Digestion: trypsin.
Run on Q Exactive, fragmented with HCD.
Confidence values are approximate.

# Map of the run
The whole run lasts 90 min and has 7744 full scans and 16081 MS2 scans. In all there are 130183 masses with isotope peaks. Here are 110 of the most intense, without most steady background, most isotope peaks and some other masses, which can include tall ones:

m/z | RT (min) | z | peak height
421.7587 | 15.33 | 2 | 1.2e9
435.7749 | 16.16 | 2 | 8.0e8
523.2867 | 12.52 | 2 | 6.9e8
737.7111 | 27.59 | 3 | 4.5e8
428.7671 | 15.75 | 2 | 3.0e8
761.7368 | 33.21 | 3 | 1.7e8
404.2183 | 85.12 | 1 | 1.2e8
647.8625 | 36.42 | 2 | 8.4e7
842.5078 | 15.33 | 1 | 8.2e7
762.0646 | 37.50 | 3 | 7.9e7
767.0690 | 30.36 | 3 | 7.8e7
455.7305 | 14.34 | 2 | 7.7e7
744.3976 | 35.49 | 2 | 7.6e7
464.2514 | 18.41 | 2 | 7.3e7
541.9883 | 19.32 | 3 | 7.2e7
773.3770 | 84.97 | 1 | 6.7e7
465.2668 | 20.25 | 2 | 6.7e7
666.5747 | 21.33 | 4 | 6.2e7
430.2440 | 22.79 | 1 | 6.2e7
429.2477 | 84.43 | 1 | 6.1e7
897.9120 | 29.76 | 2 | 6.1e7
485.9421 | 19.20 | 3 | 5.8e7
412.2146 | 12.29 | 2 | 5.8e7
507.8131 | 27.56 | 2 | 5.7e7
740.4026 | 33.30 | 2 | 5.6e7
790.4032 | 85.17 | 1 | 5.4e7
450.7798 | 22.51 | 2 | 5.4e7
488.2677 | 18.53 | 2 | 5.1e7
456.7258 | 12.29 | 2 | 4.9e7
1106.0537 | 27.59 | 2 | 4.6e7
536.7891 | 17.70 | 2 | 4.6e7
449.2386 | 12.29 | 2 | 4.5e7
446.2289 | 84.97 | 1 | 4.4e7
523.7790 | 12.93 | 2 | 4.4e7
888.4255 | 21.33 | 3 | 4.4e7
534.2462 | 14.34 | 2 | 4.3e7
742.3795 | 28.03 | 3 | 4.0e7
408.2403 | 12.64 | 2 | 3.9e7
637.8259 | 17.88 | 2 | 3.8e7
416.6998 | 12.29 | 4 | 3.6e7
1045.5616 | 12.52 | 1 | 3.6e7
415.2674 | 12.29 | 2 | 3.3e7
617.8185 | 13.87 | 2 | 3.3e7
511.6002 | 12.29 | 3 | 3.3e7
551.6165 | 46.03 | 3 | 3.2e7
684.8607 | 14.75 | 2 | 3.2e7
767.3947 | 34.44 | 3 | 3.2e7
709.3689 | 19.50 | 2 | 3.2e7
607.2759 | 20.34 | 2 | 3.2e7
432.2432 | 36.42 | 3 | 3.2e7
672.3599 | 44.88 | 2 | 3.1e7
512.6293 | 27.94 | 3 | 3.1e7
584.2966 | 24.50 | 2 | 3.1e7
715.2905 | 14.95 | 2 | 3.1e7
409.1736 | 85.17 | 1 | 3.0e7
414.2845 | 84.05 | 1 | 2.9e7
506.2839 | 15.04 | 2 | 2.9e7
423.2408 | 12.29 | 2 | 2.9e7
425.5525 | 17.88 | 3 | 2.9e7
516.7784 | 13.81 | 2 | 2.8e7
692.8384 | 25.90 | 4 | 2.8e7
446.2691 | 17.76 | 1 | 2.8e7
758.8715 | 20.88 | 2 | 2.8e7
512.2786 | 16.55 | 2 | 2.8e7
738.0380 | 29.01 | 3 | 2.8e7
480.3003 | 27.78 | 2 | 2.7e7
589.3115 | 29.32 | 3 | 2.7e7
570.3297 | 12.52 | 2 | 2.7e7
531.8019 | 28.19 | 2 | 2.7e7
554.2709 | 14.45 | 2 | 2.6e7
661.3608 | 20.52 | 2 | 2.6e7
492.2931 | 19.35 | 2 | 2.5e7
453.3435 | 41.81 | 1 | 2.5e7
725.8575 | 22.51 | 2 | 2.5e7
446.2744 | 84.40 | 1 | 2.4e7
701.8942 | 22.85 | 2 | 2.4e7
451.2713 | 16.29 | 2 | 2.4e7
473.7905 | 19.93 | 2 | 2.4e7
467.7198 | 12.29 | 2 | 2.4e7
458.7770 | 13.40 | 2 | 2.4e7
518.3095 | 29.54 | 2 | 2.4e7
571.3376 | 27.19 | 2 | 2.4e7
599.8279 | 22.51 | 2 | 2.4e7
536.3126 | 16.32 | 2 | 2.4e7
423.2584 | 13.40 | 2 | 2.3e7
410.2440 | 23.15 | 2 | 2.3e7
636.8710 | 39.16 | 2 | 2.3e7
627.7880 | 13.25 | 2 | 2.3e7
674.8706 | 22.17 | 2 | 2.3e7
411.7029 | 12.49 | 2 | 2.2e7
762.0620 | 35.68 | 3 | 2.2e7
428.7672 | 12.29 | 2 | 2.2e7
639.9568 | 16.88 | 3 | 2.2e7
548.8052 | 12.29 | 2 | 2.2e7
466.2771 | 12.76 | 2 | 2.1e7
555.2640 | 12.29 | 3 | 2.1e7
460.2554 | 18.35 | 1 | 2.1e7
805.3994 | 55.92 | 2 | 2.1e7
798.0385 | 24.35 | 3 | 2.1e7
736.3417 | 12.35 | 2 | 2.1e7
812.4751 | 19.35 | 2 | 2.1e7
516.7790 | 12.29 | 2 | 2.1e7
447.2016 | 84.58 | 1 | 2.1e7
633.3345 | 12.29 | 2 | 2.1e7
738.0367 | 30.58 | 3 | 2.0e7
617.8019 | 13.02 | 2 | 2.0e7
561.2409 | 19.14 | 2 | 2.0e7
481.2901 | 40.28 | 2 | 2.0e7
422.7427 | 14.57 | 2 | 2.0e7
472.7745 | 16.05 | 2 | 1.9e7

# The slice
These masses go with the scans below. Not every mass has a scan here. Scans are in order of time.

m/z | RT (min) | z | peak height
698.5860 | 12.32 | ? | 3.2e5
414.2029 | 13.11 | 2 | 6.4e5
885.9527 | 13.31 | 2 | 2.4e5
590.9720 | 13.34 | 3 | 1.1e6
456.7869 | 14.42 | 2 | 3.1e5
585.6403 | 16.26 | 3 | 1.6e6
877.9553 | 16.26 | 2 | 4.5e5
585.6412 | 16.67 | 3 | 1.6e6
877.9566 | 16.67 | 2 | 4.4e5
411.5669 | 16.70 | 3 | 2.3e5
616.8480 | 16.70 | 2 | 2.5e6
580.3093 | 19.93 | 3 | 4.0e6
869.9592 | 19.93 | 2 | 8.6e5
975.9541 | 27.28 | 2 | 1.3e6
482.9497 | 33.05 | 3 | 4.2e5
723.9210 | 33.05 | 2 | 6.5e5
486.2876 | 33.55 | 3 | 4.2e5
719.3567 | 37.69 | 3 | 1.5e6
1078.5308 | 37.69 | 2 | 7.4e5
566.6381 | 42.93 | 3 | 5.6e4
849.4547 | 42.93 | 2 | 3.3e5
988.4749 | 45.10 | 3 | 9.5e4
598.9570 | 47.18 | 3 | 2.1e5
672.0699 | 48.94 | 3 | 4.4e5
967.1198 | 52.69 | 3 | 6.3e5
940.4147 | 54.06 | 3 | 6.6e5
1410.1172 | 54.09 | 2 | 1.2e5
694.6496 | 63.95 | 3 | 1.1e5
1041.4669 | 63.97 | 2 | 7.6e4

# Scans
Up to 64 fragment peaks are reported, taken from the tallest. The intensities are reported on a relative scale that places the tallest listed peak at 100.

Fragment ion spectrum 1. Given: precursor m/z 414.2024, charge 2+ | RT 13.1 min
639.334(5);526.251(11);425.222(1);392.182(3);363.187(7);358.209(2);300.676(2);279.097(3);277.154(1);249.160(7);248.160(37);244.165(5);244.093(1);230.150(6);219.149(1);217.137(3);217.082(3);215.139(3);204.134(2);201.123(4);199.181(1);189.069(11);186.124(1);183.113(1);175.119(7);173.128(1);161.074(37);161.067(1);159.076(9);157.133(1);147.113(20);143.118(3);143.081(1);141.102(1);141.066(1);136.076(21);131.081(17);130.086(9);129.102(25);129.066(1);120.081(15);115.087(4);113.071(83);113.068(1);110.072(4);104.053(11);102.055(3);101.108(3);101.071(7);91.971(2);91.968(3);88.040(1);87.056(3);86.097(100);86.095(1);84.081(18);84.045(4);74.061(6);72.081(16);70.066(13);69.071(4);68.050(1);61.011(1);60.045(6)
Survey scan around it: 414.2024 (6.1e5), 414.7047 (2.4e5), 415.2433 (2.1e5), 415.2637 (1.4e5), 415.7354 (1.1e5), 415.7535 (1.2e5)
Suggested sequence: GMIYDTK
Probability: 0.90
Not ruled out: none
Ion assignments: 147.113 y1 +K | 248.160 y2 +T | 363.187 y3 +D | 526.251 y4 +Y | 639.334 y5 +I | 189.069 b2 +GM | 129.102 y1-H2O | 130.086 y1-NH3 | 230.150 y2-H2O | 161.074 a2 | 217.082 internal DT | 249.160 internal IY-CO | 277.154 internal IY | 279.097 internal YD | 392.182 internal IYD | 74.061 immonium T | 84.081 immonium K-NH3 | 86.097 immonium L/I | 88.040 immonium D | 101.108 immonium K | 104.053 immonium M | 136.076 immonium Y

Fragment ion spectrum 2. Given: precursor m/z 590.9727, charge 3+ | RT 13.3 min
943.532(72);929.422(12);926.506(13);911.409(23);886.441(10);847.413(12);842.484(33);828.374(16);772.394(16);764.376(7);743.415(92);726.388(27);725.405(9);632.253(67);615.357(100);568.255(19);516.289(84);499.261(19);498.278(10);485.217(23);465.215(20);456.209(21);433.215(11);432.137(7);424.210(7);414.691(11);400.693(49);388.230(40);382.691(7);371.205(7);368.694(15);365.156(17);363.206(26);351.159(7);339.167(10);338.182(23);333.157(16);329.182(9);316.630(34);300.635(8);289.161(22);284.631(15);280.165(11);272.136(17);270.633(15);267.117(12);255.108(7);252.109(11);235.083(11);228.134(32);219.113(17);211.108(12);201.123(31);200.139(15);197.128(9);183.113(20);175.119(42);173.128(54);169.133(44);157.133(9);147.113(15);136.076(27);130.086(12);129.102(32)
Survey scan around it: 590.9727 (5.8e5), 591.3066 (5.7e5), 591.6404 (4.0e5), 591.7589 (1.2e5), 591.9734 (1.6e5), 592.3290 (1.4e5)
Suggested sequence: TVHM[+15.9949]M[+15.9949]PVTVQVQVNR
Probability: 0.99
Not ruled out: none
Ion assignments: 175.119 y1 +R | 289.161 y2 +N | 388.230 y3 +V | 516.289 y4 +Q | 615.357 y5 +V | 743.415 y6 +Q | 842.484 y7 +V | 943.532 y8 +T | 201.123 b2 +TV | 338.182 b3 +H | 485.217 b4 +M[+15.9949] | 632.253 b5 +M[+15.9949] | 316.630 b5^2+ | 365.156 b6^2+ +P | 828.374 b7 +V | 414.691 b7^2+ | 929.422 b8 +T | 465.215 b8^2+ | 272.136 y2-NH3 | 371.205 y3-NH3 | 498.278 y4-H2O | 499.261 y4-NH3 | 726.388 y6-NH3 | 926.506 y8-NH3 | 183.113 b2-H2O | 568.255 b5-CH4SO | 764.376 b7-CH4SO | 911.409 b8-H2O | 456.209 b8-H2O^2+ | 173.128 a2 | 169.133 internal PV-CO | 197.128 internal PV | 200.139 internal VQ-CO | 228.134 internal VQ | 329.182 internal TVQ | 432.137 internal HM[+15.9949]M[+15.9949]

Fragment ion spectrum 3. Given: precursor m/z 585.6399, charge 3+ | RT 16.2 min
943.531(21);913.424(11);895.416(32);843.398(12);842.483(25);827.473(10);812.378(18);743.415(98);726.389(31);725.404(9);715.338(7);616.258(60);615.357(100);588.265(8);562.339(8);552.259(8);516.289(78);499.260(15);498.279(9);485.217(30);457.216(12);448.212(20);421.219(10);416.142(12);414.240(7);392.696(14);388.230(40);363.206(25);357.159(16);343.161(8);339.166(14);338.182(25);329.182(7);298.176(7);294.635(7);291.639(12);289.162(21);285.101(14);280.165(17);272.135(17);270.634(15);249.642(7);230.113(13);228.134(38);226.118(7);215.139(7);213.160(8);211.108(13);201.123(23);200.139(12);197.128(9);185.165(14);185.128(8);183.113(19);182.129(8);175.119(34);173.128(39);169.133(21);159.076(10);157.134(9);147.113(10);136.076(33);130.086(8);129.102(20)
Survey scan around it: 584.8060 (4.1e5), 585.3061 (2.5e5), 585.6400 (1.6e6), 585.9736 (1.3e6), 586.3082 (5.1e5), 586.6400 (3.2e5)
Relative to scan 2, the neutral mass is about 16.00 Da lighter. Recurring here: scan 2's y1, y2, y3, y4, y5, y6, y7 and y8. Shifted by that mass, divided by the ion's charge: that scan's b5 to 616.258, b6^2+ to 357.159, b7 to 812.378, b8 to 913.424, b8^2+ to 457.216.
Suggested sequence: TVHM[+15.9949]MPVTVQVQVNR
Probability: 0.90
Not ruled out: TVHMM[+15.9949]PVTVQVQVNR - 0.05
Ion assignments (top candidate): 175.119 y1 +R | 289.162 y2 +N | 388.230 y3 +V | 516.289 y4 +Q | 615.357 y5 +V | 743.415 y6 +Q | 842.483 y7 +V | 943.531 y8 +T | 201.123 b2 +TV | 338.182 b3 +H | 485.217 b4 +M[+15.9949] | 616.258 b5 +M | 357.159 b6^2+ +P | 812.378 b7 +V | 913.424 b8 +T | 457.216 b8^2+ | 272.135 y2-NH3 | 498.279 y4-H2O | 499.260 y4-NH3 | 726.389 y6-NH3 | 183.113 b2-H2O | 421.219 b4-CH4SO | 552.259 b5-CH4SO | 895.416 b8-H2O | 448.212 b8-H2O^2+ | 173.128 a2 | 588.265 a5 | 169.133 internal PV-CO | 197.128 internal PV | 200.139 internal VQ-CO | 228.134 internal VQ | 280.165 internal PVT-H2O | 285.101 internal HM[+15.9949] | 298.176 internal PVT | 329.182 internal TVQ | 416.142 internal HM[+15.9949]M

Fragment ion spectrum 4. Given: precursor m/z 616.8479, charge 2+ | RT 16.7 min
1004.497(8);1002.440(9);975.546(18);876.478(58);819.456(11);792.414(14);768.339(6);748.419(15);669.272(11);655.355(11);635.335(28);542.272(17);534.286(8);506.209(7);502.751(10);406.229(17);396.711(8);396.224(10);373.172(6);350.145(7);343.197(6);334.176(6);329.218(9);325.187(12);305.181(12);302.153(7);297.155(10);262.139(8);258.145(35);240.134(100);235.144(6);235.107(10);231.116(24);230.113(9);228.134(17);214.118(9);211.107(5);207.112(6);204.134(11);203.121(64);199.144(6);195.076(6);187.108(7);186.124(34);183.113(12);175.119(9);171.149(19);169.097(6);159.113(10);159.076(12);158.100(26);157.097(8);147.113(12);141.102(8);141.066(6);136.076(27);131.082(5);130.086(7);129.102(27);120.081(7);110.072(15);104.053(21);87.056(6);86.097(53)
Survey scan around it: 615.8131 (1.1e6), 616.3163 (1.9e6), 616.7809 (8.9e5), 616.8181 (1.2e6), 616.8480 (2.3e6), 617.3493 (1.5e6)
Suggested sequence: ASVVGAITQTTGK
Probability: 0.99
Not ruled out: none
Ion assignments: 147.113 y1 +K | 204.134 y2 +G | 305.181 y3 +T | 406.229 y4 +T | 534.286 y5 +Q | 635.335 y6 +T | 748.419 y7 +I | 819.456 y8 +A | 876.478 y9 +G | 975.546 y10 +V | 159.076 b2 +AS | 258.145 b3 +V | 129.102 y1-H2O | 130.086 y1-NH3 | 186.124 y2-H2O | 187.108 y2-NH3 | 141.066 b2-H2O | 240.134 b3-H2O | 396.224 b5-H2O | 131.082 a2 | 157.097 internal VG | 171.149 internal VV-CO | 199.144 internal VV | 228.134 internal VGA | 230.113 internal TQ | 325.187 internal ITQ-H2O | 343.197 internal ITQ | 86.097 immonium L/I

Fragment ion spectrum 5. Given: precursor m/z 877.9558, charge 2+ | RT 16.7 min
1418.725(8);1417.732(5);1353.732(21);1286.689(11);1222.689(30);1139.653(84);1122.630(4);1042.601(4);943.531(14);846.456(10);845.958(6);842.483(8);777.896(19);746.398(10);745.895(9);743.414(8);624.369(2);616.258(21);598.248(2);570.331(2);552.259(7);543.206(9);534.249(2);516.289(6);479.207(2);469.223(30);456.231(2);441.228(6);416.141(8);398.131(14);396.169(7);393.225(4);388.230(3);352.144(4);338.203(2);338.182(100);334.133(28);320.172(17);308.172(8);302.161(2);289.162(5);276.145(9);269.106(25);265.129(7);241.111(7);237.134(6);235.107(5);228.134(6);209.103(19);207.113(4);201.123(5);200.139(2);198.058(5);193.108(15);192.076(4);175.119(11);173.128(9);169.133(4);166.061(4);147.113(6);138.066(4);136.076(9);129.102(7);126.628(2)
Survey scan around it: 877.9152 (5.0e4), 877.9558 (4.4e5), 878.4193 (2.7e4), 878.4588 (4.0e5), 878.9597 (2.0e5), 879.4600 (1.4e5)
The same neutral mass as scan 3, at another charge and at about the same time. A modification may sit on another residue here, which would move the fragments between the two sites. The peaks in common include that scan's b5, y1, y2, y3, y4, y6, y7 and y8.
Suggested sequence: TVHMM[+15.9949]PVTVQVQVNR
Probability: 0.99
Not ruled out: none
Ion assignments: 175.119 y1 +R | 289.162 y2 +N | 388.230 y3 +V | 516.289 y4 +Q | 743.414 y6 +QV | 842.483 y7 +V | 943.531 y8 +T | 1042.601 y9 +V | 1139.653 y10 +P | 570.331 y10^2+ | 1286.689 y11 +M[+15.9949] | 1417.732 y12 +M | 777.896 y13^2+ +H | 201.123 b2 +TV | 338.182 b3 +H | 469.223 b4 +M | 616.258 b5 +M[+15.9949] | 1122.630 y10-NH3 | 1222.689 y11-CH4SO | 1353.732 y12-CH4SO | 745.895 y13-CH4SO^2+ | 320.172 b3-H2O | 552.259 b5-CH4SO | 598.248 b5-H2O | 173.128 a2 | 441.228 a4 | 845.958 prec-CH4SO^2+ | 200.139 internal VQ-CO | 228.134 internal VQ | 237.134 internal VH | 241.111 internal HM-CO | 269.106 internal HM | 416.141 internal HMM[+15.9949] | 624.369 internal PVTVQV | 746.398 y13-CH4SO^2+ 13C | 846.456 prec-CH4SO^2+ 13C | 1418.725 y12 13C

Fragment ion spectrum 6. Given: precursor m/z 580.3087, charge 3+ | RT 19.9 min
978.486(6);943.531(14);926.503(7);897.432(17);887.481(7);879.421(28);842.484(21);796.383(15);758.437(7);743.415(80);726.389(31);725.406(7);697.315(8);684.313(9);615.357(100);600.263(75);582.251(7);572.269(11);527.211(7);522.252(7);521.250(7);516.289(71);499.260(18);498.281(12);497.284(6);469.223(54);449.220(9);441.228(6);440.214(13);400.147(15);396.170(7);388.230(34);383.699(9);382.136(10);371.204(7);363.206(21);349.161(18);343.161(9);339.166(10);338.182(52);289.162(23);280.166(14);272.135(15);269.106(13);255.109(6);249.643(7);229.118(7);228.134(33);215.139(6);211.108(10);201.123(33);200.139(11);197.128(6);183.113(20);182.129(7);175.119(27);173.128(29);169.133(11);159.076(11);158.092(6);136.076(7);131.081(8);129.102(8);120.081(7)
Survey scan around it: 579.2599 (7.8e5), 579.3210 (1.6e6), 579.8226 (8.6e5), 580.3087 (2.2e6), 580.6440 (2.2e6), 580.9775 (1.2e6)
Against scan 5, the neutral mass is about 15.99 Da lighter. Recurring here: scan 5's b4, y1, y2, y3, y4, y6, y7 and y8. Moved by the same mass: that scan's b5 to 600.263.
Suggested sequence: TVHMMPVTVQVQVNR
Probability: 0.99
Not ruled out: none
Ion assignments: 175.119 y1 +R | 289.162 y2 +N | 388.230 y3 +V | 516.289 y4 +Q | 615.357 y5 +V | 743.415 y6 +Q | 842.484 y7 +V | 943.531 y8 +T | 201.123 b2 +TV | 338.182 b3 +H | 469.223 b4 +M | 600.263 b5 +M | 697.315 b6 +P | 349.161 b6^2+ | 796.383 b7 +V | 897.432 b8 +T | 449.220 b8^2+ | 158.092 y1-NH3 | 272.135 y2-NH3 | 371.204 y3-NH3 | 498.281 y4-H2O | 499.260 y4-NH3 | 726.389 y6-NH3 | 926.503 y8-NH3 | 183.113 b2-H2O | 582.251 b5-H2O | 879.421 b8-H2O | 440.214 b8-H2O^2+ | 978.486 b9-H2O | 173.128 a2 | 441.228 a4 | 572.269 a5 | 169.133 internal PV-CO | 197.128 internal PV | 200.139 internal VQ-CO | 228.134 internal VQ | 269.106 internal HM | 400.147 internal HMM

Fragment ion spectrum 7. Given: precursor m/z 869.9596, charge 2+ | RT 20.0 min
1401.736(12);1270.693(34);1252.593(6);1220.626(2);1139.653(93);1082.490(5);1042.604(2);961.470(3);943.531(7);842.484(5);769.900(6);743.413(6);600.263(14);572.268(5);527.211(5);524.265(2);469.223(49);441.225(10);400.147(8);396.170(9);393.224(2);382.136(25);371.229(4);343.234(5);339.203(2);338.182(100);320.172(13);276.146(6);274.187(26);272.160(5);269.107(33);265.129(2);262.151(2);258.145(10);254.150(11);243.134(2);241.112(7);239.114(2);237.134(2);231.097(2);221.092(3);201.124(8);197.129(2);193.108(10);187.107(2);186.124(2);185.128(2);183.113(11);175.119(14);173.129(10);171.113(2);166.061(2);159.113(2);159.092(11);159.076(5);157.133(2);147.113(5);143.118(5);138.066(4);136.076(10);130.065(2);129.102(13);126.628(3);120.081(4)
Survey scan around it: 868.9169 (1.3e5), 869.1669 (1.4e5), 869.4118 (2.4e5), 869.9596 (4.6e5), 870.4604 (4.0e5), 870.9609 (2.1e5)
Same neutral mass as scan 6, at another charge and at about the same time. Shared peaks include that scan's b2, b3, b4, b5, y1, y6, y7 and y8.
Suggested sequence: TVHMMPVTVQVQVNR
Probability: 0.99
Not ruled out: none
Ion assignments: 175.119 y1 +R | 743.413 y6 | 842.484 y7 +V | 943.531 y8 +T | 1042.604 y9 +V | 1139.653 y10 +P | 1270.693 y11 +M | 1401.736 y12 +M | 769.900 y13^2+ +H | 201.124 b2 +TV | 338.182 b3 +H | 469.223 b4 +M | 600.263 b5 +M | 183.113 b2-H2O | 320.172 b3-H2O | 173.129 a2 | 441.225 a4 | 572.268 a5 | 197.129 internal PV | 237.134 internal VH | 241.112 internal HM-CO | 269.107 internal HM | 400.147 internal HMM

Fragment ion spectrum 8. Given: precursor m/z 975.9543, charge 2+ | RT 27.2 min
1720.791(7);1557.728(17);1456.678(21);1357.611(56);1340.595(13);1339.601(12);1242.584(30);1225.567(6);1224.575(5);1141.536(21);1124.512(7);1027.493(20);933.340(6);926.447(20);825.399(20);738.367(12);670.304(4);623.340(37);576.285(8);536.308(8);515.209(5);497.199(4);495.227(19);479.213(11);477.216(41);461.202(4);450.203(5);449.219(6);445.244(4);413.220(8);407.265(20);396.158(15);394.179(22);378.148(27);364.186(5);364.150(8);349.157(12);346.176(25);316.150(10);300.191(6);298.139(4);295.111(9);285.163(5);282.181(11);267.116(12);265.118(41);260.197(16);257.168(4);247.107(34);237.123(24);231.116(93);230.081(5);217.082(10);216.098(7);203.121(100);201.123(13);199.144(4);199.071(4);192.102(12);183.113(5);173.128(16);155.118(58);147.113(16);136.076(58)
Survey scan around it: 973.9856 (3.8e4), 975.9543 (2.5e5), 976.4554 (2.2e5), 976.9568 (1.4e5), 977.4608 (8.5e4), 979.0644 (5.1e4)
Suggested sequence: unidentified

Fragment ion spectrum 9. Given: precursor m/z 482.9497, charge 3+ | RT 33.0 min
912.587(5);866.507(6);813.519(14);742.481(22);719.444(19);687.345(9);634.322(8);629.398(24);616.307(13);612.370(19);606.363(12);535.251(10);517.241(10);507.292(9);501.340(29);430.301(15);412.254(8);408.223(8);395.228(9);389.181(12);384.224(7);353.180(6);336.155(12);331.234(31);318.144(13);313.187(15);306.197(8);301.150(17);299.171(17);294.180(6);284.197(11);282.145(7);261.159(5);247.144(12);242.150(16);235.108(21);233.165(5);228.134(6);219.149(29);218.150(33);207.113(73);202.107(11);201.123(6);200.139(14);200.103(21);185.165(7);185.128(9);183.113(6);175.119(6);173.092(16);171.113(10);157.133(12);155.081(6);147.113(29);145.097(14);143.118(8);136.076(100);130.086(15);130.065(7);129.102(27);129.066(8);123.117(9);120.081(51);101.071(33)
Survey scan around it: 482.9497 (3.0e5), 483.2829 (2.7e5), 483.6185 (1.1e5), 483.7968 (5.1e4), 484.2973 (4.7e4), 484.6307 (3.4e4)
Suggested sequence: AYTAQVALQAVLAK
Probability: 0.99
Not ruled out: none
Ion assignments: 147.113 y1 +K | 218.150 y2 +A | 331.234 y3 +L | 430.301 y4 +V | 501.340 y5 +A | 629.398 y6 +Q | 742.481 y7 +L | 813.519 y8 +A | 912.587 y9 +V | 235.108 b2 +AY | 336.155 b3 +T | 535.251 b5 +AQ | 634.322 b6 +V | 129.102 y1-H2O | 130.086 y1-NH3 | 200.139 y2-H2O | 201.123 y2-NH3 | 612.370 y6-NH3 | 318.144 b3-H2O | 389.181 b4-H2O | 517.241 b5-H2O | 616.307 b6-H2O | 687.345 b7-H2O | 207.113 a2 | 143.118 internal VA-CO | 145.097 internal TA-CO | 155.081 internal TA-H2O | 157.133 internal AL-CO | 171.113 internal VA | 173.092 internal TA | 185.128 internal AL | 200.103 internal AQ | 228.134 internal QV | 242.150 internal LQ | 284.197 internal VAL | 299.171 internal AQV | 301.150 internal TAQ | 313.187 internal ALQ | 384.224 internal ALQA | 412.254 internal QVAL | 101.071 immonium Q | 136.076 immonium Y

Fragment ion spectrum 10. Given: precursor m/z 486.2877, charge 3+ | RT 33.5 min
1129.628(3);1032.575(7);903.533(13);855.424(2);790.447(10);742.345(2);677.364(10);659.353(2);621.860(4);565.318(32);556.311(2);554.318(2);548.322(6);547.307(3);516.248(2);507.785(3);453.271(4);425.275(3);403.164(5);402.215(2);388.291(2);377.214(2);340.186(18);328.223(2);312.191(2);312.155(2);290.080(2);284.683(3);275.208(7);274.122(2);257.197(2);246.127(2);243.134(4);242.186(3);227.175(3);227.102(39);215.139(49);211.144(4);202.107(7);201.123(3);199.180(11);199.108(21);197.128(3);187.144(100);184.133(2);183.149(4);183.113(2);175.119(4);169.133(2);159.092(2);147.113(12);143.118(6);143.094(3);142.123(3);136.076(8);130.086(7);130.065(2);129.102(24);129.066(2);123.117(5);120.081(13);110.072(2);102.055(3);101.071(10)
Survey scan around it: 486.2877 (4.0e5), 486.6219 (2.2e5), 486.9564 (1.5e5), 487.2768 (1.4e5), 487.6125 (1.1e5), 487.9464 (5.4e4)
Suggested sequence: LTLTFKADGHIIK
Probability: 0.35
Not ruled out: none
Ion assignments: 147.113 y1 +K | 187.144 y3^2+ +II | 377.214 y7^2+ | 1129.628 y10 +TFK | 565.318 y10^2+ | 621.860 y11^2+ +L | 215.139 b2 +LT | 328.223 b3 +L | 129.102 y1-H2O | 130.086 y1-NH3 | 242.186 y2-H2O | 556.311 y10-H2O^2+ | 197.128 b2-H2O | 199.180 internal II-CO | 227.175 internal II | 110.072 immonium H | 120.081 immonium F

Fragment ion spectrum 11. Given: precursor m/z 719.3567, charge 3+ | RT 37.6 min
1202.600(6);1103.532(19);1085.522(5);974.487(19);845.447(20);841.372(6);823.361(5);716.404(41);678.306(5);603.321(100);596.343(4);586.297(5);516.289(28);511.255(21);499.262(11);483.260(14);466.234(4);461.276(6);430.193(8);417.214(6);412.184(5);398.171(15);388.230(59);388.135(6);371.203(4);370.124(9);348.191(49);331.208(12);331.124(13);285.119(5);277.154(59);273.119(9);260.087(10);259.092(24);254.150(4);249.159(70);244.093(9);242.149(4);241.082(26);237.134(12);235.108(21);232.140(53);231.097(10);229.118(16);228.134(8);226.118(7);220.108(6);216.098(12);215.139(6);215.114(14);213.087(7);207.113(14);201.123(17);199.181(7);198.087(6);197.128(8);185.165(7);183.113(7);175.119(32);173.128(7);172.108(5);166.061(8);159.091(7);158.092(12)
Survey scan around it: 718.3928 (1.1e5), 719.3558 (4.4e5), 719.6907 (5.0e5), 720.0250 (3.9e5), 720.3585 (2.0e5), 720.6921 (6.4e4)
Suggested sequence: IYAYISDGAVEEEISQGVGR
Probability: 0.99
Not ruled out: none
Ion assignments: 175.119 y1 +R | 232.140 y2 +G | 331.208 y3 +V | 388.230 y4 +G | 516.289 y5 +Q | 603.321 y6 +S | 716.404 y7 +I | 845.447 y8 +E | 974.487 y9 +E | 1103.532 y10 +E | 1202.600 y11 +V | 277.154 b2 +IY | 348.191 b3 +A | 511.255 b4 +Y | 158.092 y1-NH3 | 215.114 y2-NH3 | 371.203 y4-NH3 | 499.262 y5-NH3 | 586.297 y6-NH3 | 1085.522 y10-H2O | 249.159 a2 | 483.260 a4 | 173.128 internal IS-CO | 183.113 internal IS-H2O | 198.087 internal SQ-H2O | 201.123 internal IS | 207.113 internal YA-CO | 216.098 internal SQ | 228.134 internal GAV | 229.118 internal VE | 231.097 internal EE-CO | 235.108 internal YA | 241.082 internal EE-H2O | 244.093 internal DGA | 259.092 internal EE | 260.087 internal SDG | 273.119 internal SQG | 331.124 internal SDGA | 370.124 internal EEE-H2O | 388.135 internal EEE | 398.171 internal YAY

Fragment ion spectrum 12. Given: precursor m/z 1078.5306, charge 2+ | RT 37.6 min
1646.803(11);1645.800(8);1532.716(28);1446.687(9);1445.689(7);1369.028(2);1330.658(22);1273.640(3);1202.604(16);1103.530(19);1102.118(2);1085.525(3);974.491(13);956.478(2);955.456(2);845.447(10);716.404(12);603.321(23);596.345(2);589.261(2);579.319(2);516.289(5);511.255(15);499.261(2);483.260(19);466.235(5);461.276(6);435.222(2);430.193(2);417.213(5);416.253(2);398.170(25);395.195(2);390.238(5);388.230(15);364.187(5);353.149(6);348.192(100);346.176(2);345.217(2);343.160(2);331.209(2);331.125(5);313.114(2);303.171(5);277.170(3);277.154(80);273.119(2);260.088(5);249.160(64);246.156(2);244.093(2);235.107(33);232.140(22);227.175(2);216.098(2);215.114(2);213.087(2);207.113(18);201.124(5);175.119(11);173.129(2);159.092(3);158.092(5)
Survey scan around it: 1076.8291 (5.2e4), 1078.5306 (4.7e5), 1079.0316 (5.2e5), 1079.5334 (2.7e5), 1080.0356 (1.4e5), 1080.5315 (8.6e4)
Same neutral mass as scan 11, in a different charge state and at about the same time. Recurring here: scan 11's y4, y5, y6, y7, y8, y9, y10 and y11.
Suggested sequence: IYAYISDGAVEEEISQGVGR
Probability: 0.99
Not ruled out: none
Ion assignments: 175.119 y1 +R | 232.140 y2 +G | 331.209 y3 +V | 388.230 y4 +G | 516.289 y5 +Q | 603.321 y6 +S | 716.404 y7 +I | 845.447 y8 +E | 974.491 y9 +E | 1103.530 y10 +E | 1202.604 y11 +V | 1273.640 y12 +A | 1330.658 y13 +G | 1445.689 y14 +D | 1532.716 y15 +S | 1645.800 y16 +I | 277.154 b2 +IY | 348.192 b3 +A | 511.255 b4 +Y | 158.092 y1-NH3 | 215.114 y2-NH3 | 499.261 y5-NH3 | 956.478 y9-H2O | 1085.525 y10-H2O | 249.160 a2 | 483.260 a4 | 173.129 internal IS-CO | 201.124 internal IS | 207.113 internal YA-CO | 216.098 internal SQ | 235.107 internal YA | 244.093 internal DGA | 260.088 internal SDG | 273.119 internal SQG | 331.125 internal SDGA | 343.160 internal DGAV | 346.176 internal YIS-H2O | 364.187 internal YIS | 398.170 internal YAY | 435.222 internal AYIS | 1446.687 y14 13C | 1646.803 y16 13C

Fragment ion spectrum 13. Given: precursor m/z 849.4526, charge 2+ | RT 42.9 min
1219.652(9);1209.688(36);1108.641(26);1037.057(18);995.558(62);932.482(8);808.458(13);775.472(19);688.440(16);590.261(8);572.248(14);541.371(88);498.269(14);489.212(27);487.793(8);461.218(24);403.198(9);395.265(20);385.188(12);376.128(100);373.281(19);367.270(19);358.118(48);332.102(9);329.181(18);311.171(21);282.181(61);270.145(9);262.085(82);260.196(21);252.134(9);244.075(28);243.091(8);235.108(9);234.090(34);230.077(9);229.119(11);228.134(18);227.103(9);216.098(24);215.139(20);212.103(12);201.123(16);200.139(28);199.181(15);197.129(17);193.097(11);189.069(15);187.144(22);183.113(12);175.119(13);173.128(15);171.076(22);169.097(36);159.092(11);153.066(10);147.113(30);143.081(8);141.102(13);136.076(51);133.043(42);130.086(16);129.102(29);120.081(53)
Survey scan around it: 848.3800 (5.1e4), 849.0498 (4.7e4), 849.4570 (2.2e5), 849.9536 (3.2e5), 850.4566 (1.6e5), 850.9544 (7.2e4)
Suggested sequence: C[+57.0215]TNITLGYSFPALIK
Probability: 0.99
Not ruled out: none
Ion assignments: 147.113 y1 +K | 260.196 y2 +I | 373.281 y3 +L | 541.371 y5 +PA | 688.440 y6 +F | 775.472 y7 +S | 995.558 y9 +GY | 1108.641 y10 +L | 1209.688 y11 +T | 262.085 b2 +C[+57.0215]T | 376.128 b3 +N | 489.212 b4 +I | 590.261 b5 +T | 129.102 y1-H2O | 130.086 y1-NH3 | 244.075 b2-H2O | 358.118 b3-H2O | 572.248 b5-H2O | 133.043 a1 | 234.090 a2 | 461.218 a4 | 141.102 internal PA-CO | 169.097 internal PA | 187.144 internal IT-CO | 197.129 internal IT-H2O | 200.139 internal NI-CO | 215.139 internal IT | 216.098 internal TN | 228.134 internal NI | 235.108 internal SF | 282.181 internal PAL | 311.171 internal TNI-H2O | 329.181 internal TNI | 395.265 internal PALI | 403.198 internal SFPA | 120.081 immonium F | 136.076 immonium Y

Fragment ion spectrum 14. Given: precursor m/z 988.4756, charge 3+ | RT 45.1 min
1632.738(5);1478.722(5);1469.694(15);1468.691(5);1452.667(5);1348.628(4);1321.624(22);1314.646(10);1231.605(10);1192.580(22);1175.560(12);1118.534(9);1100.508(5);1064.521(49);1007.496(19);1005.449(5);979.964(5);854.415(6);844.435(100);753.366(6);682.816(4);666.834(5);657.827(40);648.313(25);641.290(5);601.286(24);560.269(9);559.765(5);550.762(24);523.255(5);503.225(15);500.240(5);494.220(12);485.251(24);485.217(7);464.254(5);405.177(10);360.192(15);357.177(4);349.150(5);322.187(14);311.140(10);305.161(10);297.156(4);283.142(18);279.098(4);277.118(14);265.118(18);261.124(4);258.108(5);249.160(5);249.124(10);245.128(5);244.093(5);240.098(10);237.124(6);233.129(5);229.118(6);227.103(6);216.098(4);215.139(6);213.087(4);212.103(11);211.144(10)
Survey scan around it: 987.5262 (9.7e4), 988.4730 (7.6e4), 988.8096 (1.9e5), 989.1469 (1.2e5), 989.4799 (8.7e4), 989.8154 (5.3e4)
Suggested sequence: LPGSNFHTYTITYFEQGYPVYYFR
Probability: 0.99
Not ruled out: none
Ion assignments: 322.187 y2 +FR | 485.251 y3 +Y | 648.313 y4 +Y | 844.435 y6 +PV | 1007.496 y7 +Y | 1064.521 y8 +G | 1192.580 y9 +Q | 1321.624 y10 +E | 1468.691 y11 +F | 1348.628 y21^2+ | 211.144 b2 +LP | 753.366 b7 | 854.415 b8 +T | 1118.534 b10 +YT | 559.765 b10^2+ | 1231.605 b11 +I | 666.834 b12^2+ +T | 305.161 y2-NH3 | 1175.560 y9-NH3 | 500.240 b9-H2O^2+ | 1100.508 b10-H2O | 550.762 b10-H2O^2+ | 1314.646 b12-H2O | 657.827 b12-H2O^2+ | 215.139 internal TI | 233.129 internal YP-CO | 237.124 internal TY-CO | 240.098 internal EQ-H2O | 249.124 internal FE-CO | 258.108 internal EQ | 261.124 internal YP | 265.118 internal TY | 277.118 internal FE | 283.142 internal YF-CO | 311.140 internal YF | 349.150 internal SNF | 360.192 internal YPV | 405.177 internal FEQ | 503.225 internal HTYT | 523.255 internal YPVY

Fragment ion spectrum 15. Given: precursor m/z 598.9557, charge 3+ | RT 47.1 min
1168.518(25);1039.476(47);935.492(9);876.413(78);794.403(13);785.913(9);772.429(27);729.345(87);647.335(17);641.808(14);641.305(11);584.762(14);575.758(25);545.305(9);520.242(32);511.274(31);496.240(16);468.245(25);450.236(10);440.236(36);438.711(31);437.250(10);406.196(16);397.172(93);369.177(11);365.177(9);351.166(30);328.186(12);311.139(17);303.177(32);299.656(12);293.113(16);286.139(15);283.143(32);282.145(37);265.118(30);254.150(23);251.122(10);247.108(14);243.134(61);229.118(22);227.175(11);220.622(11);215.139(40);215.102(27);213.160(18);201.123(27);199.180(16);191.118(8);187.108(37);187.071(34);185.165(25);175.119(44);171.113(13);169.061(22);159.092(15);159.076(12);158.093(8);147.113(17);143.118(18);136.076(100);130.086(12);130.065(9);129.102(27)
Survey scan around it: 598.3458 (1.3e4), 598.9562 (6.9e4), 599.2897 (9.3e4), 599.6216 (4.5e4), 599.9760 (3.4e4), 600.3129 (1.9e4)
Suggested sequence: EGLDVLEYFMSAHGAR
Probability: 0.99
Not ruled out: none
Ion assignments: 175.119 y1 +R | 303.177 y3 +GA | 440.236 y4 +H | 220.622 y4^2+ | 511.274 y5 +A | 299.656 y6^2+ +S | 729.345 y7 +M | 365.177 y7^2+ | 876.413 y8 +F | 438.711 y8^2+ | 1039.476 y9 +Y | 520.242 y9^2+ | 1168.518 y10 +E | 584.762 y10^2+ | 641.305 y11^2+ +L | 187.071 b2 +EG | 158.093 y1-NH3 | 575.758 y10-H2O^2+ | 169.061 b2-H2O | 282.145 b3-H2O | 397.172 b4-H2O | 496.240 b5-H2O | 159.076 a2 | 143.118 internal GL-CO | 171.113 internal GL | 185.165 internal VL-CO | 187.108 internal DV-CO | 201.123 internal LD-CO | 213.160 internal VL | 215.102 internal DV | 215.139 internal LE-CO | 229.118 internal LD | 243.134 internal LE | 265.118 internal EY-CO | 283.143 internal YF-CO | 286.139 internal GLD | 293.113 internal EY | 311.139 internal YF | 328.186 internal LDV | 406.196 internal LEY | 136.076 immonium Y | 641.808 y11^2+ 13C

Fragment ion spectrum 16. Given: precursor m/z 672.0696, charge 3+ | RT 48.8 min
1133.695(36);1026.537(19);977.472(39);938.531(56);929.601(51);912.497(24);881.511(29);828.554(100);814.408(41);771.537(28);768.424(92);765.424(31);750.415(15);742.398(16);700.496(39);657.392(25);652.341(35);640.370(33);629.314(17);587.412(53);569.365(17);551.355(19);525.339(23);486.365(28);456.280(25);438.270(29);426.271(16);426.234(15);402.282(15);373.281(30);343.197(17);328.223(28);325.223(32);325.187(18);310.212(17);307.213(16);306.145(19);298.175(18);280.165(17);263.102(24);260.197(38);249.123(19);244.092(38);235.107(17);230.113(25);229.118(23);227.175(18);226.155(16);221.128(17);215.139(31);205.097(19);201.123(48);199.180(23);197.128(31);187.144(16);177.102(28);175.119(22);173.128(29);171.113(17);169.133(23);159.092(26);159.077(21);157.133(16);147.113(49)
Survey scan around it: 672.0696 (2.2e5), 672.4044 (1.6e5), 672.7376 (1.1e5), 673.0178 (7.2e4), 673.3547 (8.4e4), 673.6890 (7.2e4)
Suggested sequence: KPVTVDQLGFTGAITLLLK
Probability: 0.55
Not ruled out: KPVTVNELGFTGAITLLLK - 0.40
Ion assignments (top candidate): 147.113 y1 +K | 260.197 y2 +L | 373.281 y3 +L | 187.144 y3^2+ | 486.365 y4 +L | 587.412 y5 +T | 700.496 y6 +I | 771.537 y7 +A | 828.554 y8 +G | 929.601 y9 +T | 1133.695 y11 +GF | 226.155 b2 +KP | 325.223 b3 +V | 426.271 b4 +T | 525.339 b5 +V | 640.370 b6 +D | 768.424 b7 +Q | 881.511 b8 +L | 938.531 b9 +G | 307.213 b3-H2O | 750.415 b7-H2O | 159.077 internal TG | 169.133 internal PV-CO | 171.113 internal LG | 173.128 internal VT-CO | 177.102 internal GF-CO | 197.128 internal PV | 199.180 internal LL-CO | 201.123 internal VT | 205.097 internal GF | 215.139 internal IT | 221.128 internal FT-CO | 227.175 internal LL | 230.113 internal TGA | 244.092 internal DQ | 249.123 internal FT | 280.165 internal PVT-H2O | 298.175 internal PVT | 306.145 internal GFT | 310.212 internal ITL-H2O | 328.223 internal ITL | 343.197 internal TGAI

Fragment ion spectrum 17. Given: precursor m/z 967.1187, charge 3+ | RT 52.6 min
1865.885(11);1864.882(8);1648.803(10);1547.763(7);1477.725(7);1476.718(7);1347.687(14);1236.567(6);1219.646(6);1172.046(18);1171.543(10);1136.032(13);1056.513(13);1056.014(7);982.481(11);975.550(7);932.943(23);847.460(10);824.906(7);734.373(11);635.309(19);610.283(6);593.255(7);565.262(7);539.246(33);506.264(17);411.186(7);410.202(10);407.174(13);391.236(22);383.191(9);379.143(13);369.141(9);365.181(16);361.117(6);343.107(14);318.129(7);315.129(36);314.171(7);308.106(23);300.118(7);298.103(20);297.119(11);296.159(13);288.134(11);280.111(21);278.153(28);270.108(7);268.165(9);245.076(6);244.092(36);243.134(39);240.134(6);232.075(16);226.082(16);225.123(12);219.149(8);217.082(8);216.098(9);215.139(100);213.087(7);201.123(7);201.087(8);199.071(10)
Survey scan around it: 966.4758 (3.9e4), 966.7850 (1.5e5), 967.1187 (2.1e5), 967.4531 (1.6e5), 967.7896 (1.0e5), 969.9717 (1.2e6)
Suggested sequence: ELANEAC[+57.0215]FVSETAEENEKLVNNLM[+15.9949]K at M+1
Probability: 0.90
Not ruled out: none
Ion assignments: 635.309 y5 | 734.373 y6 +V | 847.460 y7 +L | 975.550 y8 +K | 1347.687 y11 +ENE | 1476.718 y12 +E | 1547.763 y13 +A | 1648.803 y14 +T | 824.906 y14^2+ | 1864.882 y16 +SE | 932.943 y16^2+ | 982.481 y17^2+ +V | 1056.014 y18^2+ +F | 1136.032 y19^2+ +C[+57.0215] | 1171.543 y20^2+ +A | 243.134 b2 +EL | 314.171 b3 +A | 225.123 b2-H2O | 296.159 b3-H2O | 410.202 b4-H2O | 411.186 b4-NH3 | 539.246 b5-H2O | 610.283 b6-H2O | 215.139 a2 | 199.071 internal SE-H2O | 201.087 internal EA | 216.098 internal NE-CO | 217.082 internal SE | 226.082 internal NE-H2O | 232.075 internal AC[+57.0215] | 244.092 internal NE | 280.111 internal C[+57.0215]F-CO | 297.119 internal ANE-H2O | 300.118 internal SET-H2O | 308.106 internal C[+57.0215]F | 315.129 internal ANE | 318.129 internal SET | 343.107 internal EAC[+57.0215]-H2O | 361.117 internal EAC[+57.0215] | 379.143 internal AC[+57.0215]F | 407.174 internal C[+57.0215]FV | 1056.513 y18^2+ 13C | 1172.046 y20^2+ 13C | 1477.725 y12 13C | 1865.885 y16 13C

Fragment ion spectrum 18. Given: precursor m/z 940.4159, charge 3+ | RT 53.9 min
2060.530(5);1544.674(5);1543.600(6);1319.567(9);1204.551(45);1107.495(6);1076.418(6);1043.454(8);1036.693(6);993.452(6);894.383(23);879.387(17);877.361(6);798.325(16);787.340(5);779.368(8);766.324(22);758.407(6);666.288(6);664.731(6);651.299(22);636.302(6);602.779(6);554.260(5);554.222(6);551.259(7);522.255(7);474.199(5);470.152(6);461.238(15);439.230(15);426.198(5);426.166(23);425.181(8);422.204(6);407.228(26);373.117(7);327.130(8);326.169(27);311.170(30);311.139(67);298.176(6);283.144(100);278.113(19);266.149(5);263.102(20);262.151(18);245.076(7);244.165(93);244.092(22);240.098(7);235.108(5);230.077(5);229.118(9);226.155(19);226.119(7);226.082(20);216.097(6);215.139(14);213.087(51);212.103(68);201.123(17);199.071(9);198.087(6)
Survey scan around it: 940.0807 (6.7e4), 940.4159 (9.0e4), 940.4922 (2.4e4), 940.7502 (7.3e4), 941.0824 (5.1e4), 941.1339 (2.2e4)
Suggested sequence: FYDEPDIYFYFDPNVQDEDYPK
Probability: 0.90
Not ruled out: none
Ion assignments: 244.165 y2 +PK | 407.228 y3 +Y | 522.255 y4 +D | 651.299 y5 +E | 766.324 y6 +D | 894.383 y7 +Q | 993.452 y8 +V | 1107.495 y9 +N | 1204.551 y10 +P | 602.779 y10^2+ | 1319.567 y11 +D | 311.139 b2 +FY | 426.166 b3 +D | 226.155 y2-H2O | 877.361 y7-NH3 | 283.144 a2 | 201.123 internal DI-CO | 212.103 internal PN | 213.087 internal PD | 216.097 internal QD-CO | 229.118 internal DI | 235.108 internal FD-CO | 244.092 internal QD | 245.076 internal DE | 263.102 internal FD | 311.170 internal PNV | 326.169 internal PDI | 327.130 internal DPN | 426.198 internal DPNV | 439.230 internal PNVQ | 474.199 internal YFY | 554.260 internal PNVQD | 636.302 internal PDIYF

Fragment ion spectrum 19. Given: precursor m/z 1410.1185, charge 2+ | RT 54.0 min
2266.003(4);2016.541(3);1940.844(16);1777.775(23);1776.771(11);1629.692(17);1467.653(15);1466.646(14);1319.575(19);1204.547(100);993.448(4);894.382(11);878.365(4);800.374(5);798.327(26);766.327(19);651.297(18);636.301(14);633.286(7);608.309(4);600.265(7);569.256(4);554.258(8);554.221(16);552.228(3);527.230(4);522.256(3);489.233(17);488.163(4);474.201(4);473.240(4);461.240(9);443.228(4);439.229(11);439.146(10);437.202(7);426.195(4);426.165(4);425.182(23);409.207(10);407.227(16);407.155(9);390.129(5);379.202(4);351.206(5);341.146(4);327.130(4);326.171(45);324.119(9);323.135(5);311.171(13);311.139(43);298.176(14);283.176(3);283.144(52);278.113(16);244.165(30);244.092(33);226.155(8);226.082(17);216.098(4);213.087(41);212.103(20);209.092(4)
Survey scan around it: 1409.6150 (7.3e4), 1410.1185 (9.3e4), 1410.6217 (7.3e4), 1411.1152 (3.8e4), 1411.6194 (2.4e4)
Same neutral mass as scan 18, in a different charge state and at about the same time. Shared peaks include scan 18's y3, y4, y5, y6, y7, y8, y10 and y11.
Suggested sequence: FYDEPDIYFYFDPNVQDEDYPK
Probability: 0.90
Not ruled out: none
Ion assignments: 244.165 y2 +PK | 407.227 y3 +Y | 522.256 y4 +D | 651.297 y5 +E | 766.327 y6 +D | 894.382 y7 +Q | 993.448 y8 +V | 1204.547 y10 +PN | 1319.575 y11 +D | 1466.646 y12 +F | 1629.692 y13 +Y | 1776.771 y14 +F | 311.139 b2 +FY | 426.165 b3 +D | 226.155 y2-H2O | 633.286 y5-H2O | 283.144 a2 | 212.103 internal PN | 213.087 internal PD | 216.098 internal QD-CO | 244.092 internal QD | 311.171 internal PNV | 326.171 internal PDI | 327.130 internal DPN | 426.195 internal DPNV | 439.229 internal PNVQ | 474.201 internal YFY | 488.163 internal QDED | 489.233 internal PDIY | 554.258 internal PNVQD | 636.301 internal PDIYF | 1467.653 y12 13C

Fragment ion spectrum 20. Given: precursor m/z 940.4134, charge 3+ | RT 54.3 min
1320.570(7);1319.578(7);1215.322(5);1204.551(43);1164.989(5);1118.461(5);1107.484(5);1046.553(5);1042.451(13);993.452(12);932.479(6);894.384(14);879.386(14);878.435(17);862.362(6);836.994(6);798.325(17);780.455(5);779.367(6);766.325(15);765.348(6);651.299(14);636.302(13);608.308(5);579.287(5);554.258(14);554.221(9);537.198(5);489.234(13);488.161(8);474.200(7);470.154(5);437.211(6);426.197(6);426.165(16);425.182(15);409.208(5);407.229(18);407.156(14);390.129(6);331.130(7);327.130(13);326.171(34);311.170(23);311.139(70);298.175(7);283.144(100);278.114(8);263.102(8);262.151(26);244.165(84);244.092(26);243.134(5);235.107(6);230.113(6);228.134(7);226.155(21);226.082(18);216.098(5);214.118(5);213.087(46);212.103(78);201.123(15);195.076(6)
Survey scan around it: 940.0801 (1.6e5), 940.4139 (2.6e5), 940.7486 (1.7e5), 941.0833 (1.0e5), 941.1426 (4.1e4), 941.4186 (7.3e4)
Same neutral mass as scan 19, in a different charge state and at about the same time. The peaks in common include that scan's y2, y3, y5, y6, y7, y8, y10 and y11.
Suggested sequence: FYDEPDIYFYFDPNVQDEDYPK
Probability: 0.90
Not ruled out: none
Ion assignments: 244.165 y2 +PK | 407.229 y3 +Y | 651.299 y5 +ED | 766.325 y6 +D | 894.384 y7 +Q | 993.452 y8 +V | 1107.484 y9 +N | 1204.551 y10 +P | 1319.578 y11 +D | 311.139 b2 +FY | 426.165 b3 +D | 226.155 y2-H2O | 537.198 b4-H2O | 862.362 b7-H2O | 283.144 a2 | 212.103 internal PN | 213.087 internal PD | 214.118 internal NV | 216.098 internal QD-CO | 228.134 internal VQ | 235.107 internal FD-CO | 244.092 internal QD | 263.102 internal FD | 311.170 internal PNV | 326.171 internal PDI | 327.130 internal DPN | 426.197 internal DPNV | 474.200 internal YFY | 488.161 internal QDED | 489.234 internal PDIY | 554.258 internal PNVQD | 636.302 internal PDIYF | 1320.570 y11 13C

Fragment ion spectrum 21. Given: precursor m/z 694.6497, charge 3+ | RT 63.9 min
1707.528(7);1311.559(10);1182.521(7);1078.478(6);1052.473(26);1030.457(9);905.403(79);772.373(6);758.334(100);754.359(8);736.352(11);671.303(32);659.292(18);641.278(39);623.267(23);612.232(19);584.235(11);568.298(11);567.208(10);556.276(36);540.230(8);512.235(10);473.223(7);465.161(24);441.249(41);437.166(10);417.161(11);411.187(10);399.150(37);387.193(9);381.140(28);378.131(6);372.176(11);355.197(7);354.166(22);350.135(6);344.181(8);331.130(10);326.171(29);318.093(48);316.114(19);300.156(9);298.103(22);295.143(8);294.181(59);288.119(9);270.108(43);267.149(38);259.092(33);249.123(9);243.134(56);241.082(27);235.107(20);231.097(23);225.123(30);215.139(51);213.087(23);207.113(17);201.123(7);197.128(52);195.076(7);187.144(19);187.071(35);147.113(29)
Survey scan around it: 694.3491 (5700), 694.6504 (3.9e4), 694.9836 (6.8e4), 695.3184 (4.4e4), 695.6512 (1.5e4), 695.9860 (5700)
Suggested sequence: ELEGETIEEFFSDDFFK
Probability: 0.99
Not ruled out: none
Ion assignments: 147.113 y1 +K | 294.181 y2 +F | 441.249 y3 +F | 556.276 y4 +D | 671.303 y5 +D | 758.334 y6 +S | 905.403 y7 +F | 1052.473 y8 +F | 243.134 b2 +EL | 372.176 b3 +E | 659.292 b6 +GET | 772.373 b7 +I | 1030.457 b9 +EE | 225.123 b2-H2O | 354.166 b3-H2O | 411.187 b4-H2O | 540.230 b5-H2O | 641.278 b6-H2O | 754.359 b7-H2O | 215.139 a2 | 344.181 a3 | 187.071 internal EG | 207.113 internal FS-CO | 213.087 internal ET-H2O | 231.097 internal ET | 235.107 internal FS | 241.082 internal EE-H2O | 259.092 internal EE | 267.149 internal FF-CO | 270.108 internal GET-H2O | 288.119 internal GET | 295.143 internal FF | 298.103 internal EGE-H2O | 300.156 internal LEG | 316.114 internal EGE | 318.093 internal SDD | 350.135 internal FSD | 378.131 internal DDF | 417.161 internal EGET | 465.161 internal FSDD | 473.223 internal ETIE

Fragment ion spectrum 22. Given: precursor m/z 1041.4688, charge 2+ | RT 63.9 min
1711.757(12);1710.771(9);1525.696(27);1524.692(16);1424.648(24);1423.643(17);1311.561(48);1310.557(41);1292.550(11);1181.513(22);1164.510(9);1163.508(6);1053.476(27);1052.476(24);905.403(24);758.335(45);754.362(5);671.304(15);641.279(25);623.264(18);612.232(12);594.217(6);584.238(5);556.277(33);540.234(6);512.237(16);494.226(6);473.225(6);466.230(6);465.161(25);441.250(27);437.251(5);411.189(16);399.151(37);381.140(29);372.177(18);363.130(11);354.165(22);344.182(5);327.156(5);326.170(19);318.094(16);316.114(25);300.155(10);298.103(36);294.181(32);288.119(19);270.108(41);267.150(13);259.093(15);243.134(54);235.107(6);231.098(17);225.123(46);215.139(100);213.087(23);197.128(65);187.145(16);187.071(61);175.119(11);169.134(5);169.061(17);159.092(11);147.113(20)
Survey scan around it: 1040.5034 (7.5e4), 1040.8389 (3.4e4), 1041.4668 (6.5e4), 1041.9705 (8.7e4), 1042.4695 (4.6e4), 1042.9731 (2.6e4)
The same neutral mass as scan 21, in a different charge state and at about the same time. Recurring here: scan 21's y1, y2, y3, y4, y5, y6, y7 and y8.
Suggested sequence: ELEGETIEEFFSDDFFK
Probability: 0.99
Not ruled out: none
Ion assignments: 147.113 y1 +K | 294.181 y2 +F | 441.250 y3 +F | 556.277 y4 +D | 671.304 y5 +D | 758.335 y6 +S | 905.403 y7 +F | 1052.476 y8 +F | 1181.513 y9 +E | 1310.557 y10 +E | 1423.643 y11 +I | 1524.692 y12 +T | 243.134 b2 +EL | 372.177 b3 +E | 1163.508 y9-H2O | 1292.550 y10-H2O | 225.123 b2-H2O | 354.165 b3-H2O | 411.189 b4-H2O | 540.234 b5-H2O | 641.279 b6-H2O | 754.362 b7-H2O | 215.139 a2 | 344.182 a3 | 169.061 internal EG-H2O | 187.071 internal EG | 213.087 internal ET-H2O | 231.098 internal ET | 235.107 internal FS | 259.093 internal EE | 270.108 internal GET-H2O | 288.119 internal GET | 298.103 internal EGE-H2O | 300.155 internal LEG | 316.114 internal EGE | 318.094 internal SDD | 465.161 internal FSDD | 473.225 internal ETIE | 1053.476 y8 13C | 1311.561 y10 13C | 1424.648 y11 13C | 1525.696 y12 13C

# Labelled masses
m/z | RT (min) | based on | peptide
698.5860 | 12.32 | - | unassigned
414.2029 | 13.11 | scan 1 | GMIYDTK
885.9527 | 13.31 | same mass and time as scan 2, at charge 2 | TVHM[+15.9949]M[+15.9949]PVTVQVQVNR
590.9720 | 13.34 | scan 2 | TVHM[+15.9949]M[+15.9949]PVTVQVQVNR
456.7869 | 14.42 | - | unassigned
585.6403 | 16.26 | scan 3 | TVHM[+15.9949]MPVTVQVQVNR (site uncertain)
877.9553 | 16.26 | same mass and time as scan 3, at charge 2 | TVHM[+15.9949]MPVTVQVQVNR (site uncertain)
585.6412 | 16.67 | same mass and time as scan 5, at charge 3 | TVHMM[+15.9949]PVTVQVQVNR
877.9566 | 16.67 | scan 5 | TVHMM[+15.9949]PVTVQVQVNR
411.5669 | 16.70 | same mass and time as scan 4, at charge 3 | ASVVGAITQTTGK
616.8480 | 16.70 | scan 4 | ASVVGAITQTTGK
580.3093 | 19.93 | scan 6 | TVHMMPVTVQVQVNR
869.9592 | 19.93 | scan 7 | TVHMMPVTVQVQVNR
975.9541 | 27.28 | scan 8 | unassigned
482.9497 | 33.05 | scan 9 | AYTAQVALQAVLAK
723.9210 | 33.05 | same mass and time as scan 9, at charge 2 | AYTAQVALQAVLAK
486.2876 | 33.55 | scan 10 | LTLTFKADGHIIK (only a guess)
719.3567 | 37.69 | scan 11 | IYAYISDGAVEEEISQGVGR
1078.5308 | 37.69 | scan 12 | IYAYISDGAVEEEISQGVGR
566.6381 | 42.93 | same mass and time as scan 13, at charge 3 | C[+57.0215]TNITLGYSFPALIK
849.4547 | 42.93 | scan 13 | C[+57.0215]TNITLGYSFPALIK
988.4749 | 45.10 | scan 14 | LPGSNFHTYTITYFEQGYPVYYFR
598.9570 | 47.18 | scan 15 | EGLDVLEYFMSAHGAR
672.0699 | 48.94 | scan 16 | KPVTVDQLGFTGAITLLLK (uncertain)
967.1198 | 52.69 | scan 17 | ELANEAC[+57.0215]FVSETAEENEKLVNNLM[+15.9949]K at M+1
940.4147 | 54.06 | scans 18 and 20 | FYDEPDIYFYFDPNVQDEDYPK
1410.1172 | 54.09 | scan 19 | FYDEPDIYFYFDPNVQDEDYPK
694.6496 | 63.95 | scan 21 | ELEGETIEEFFSDDFFK
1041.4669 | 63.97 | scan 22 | ELEGETIEEFFSDDFFK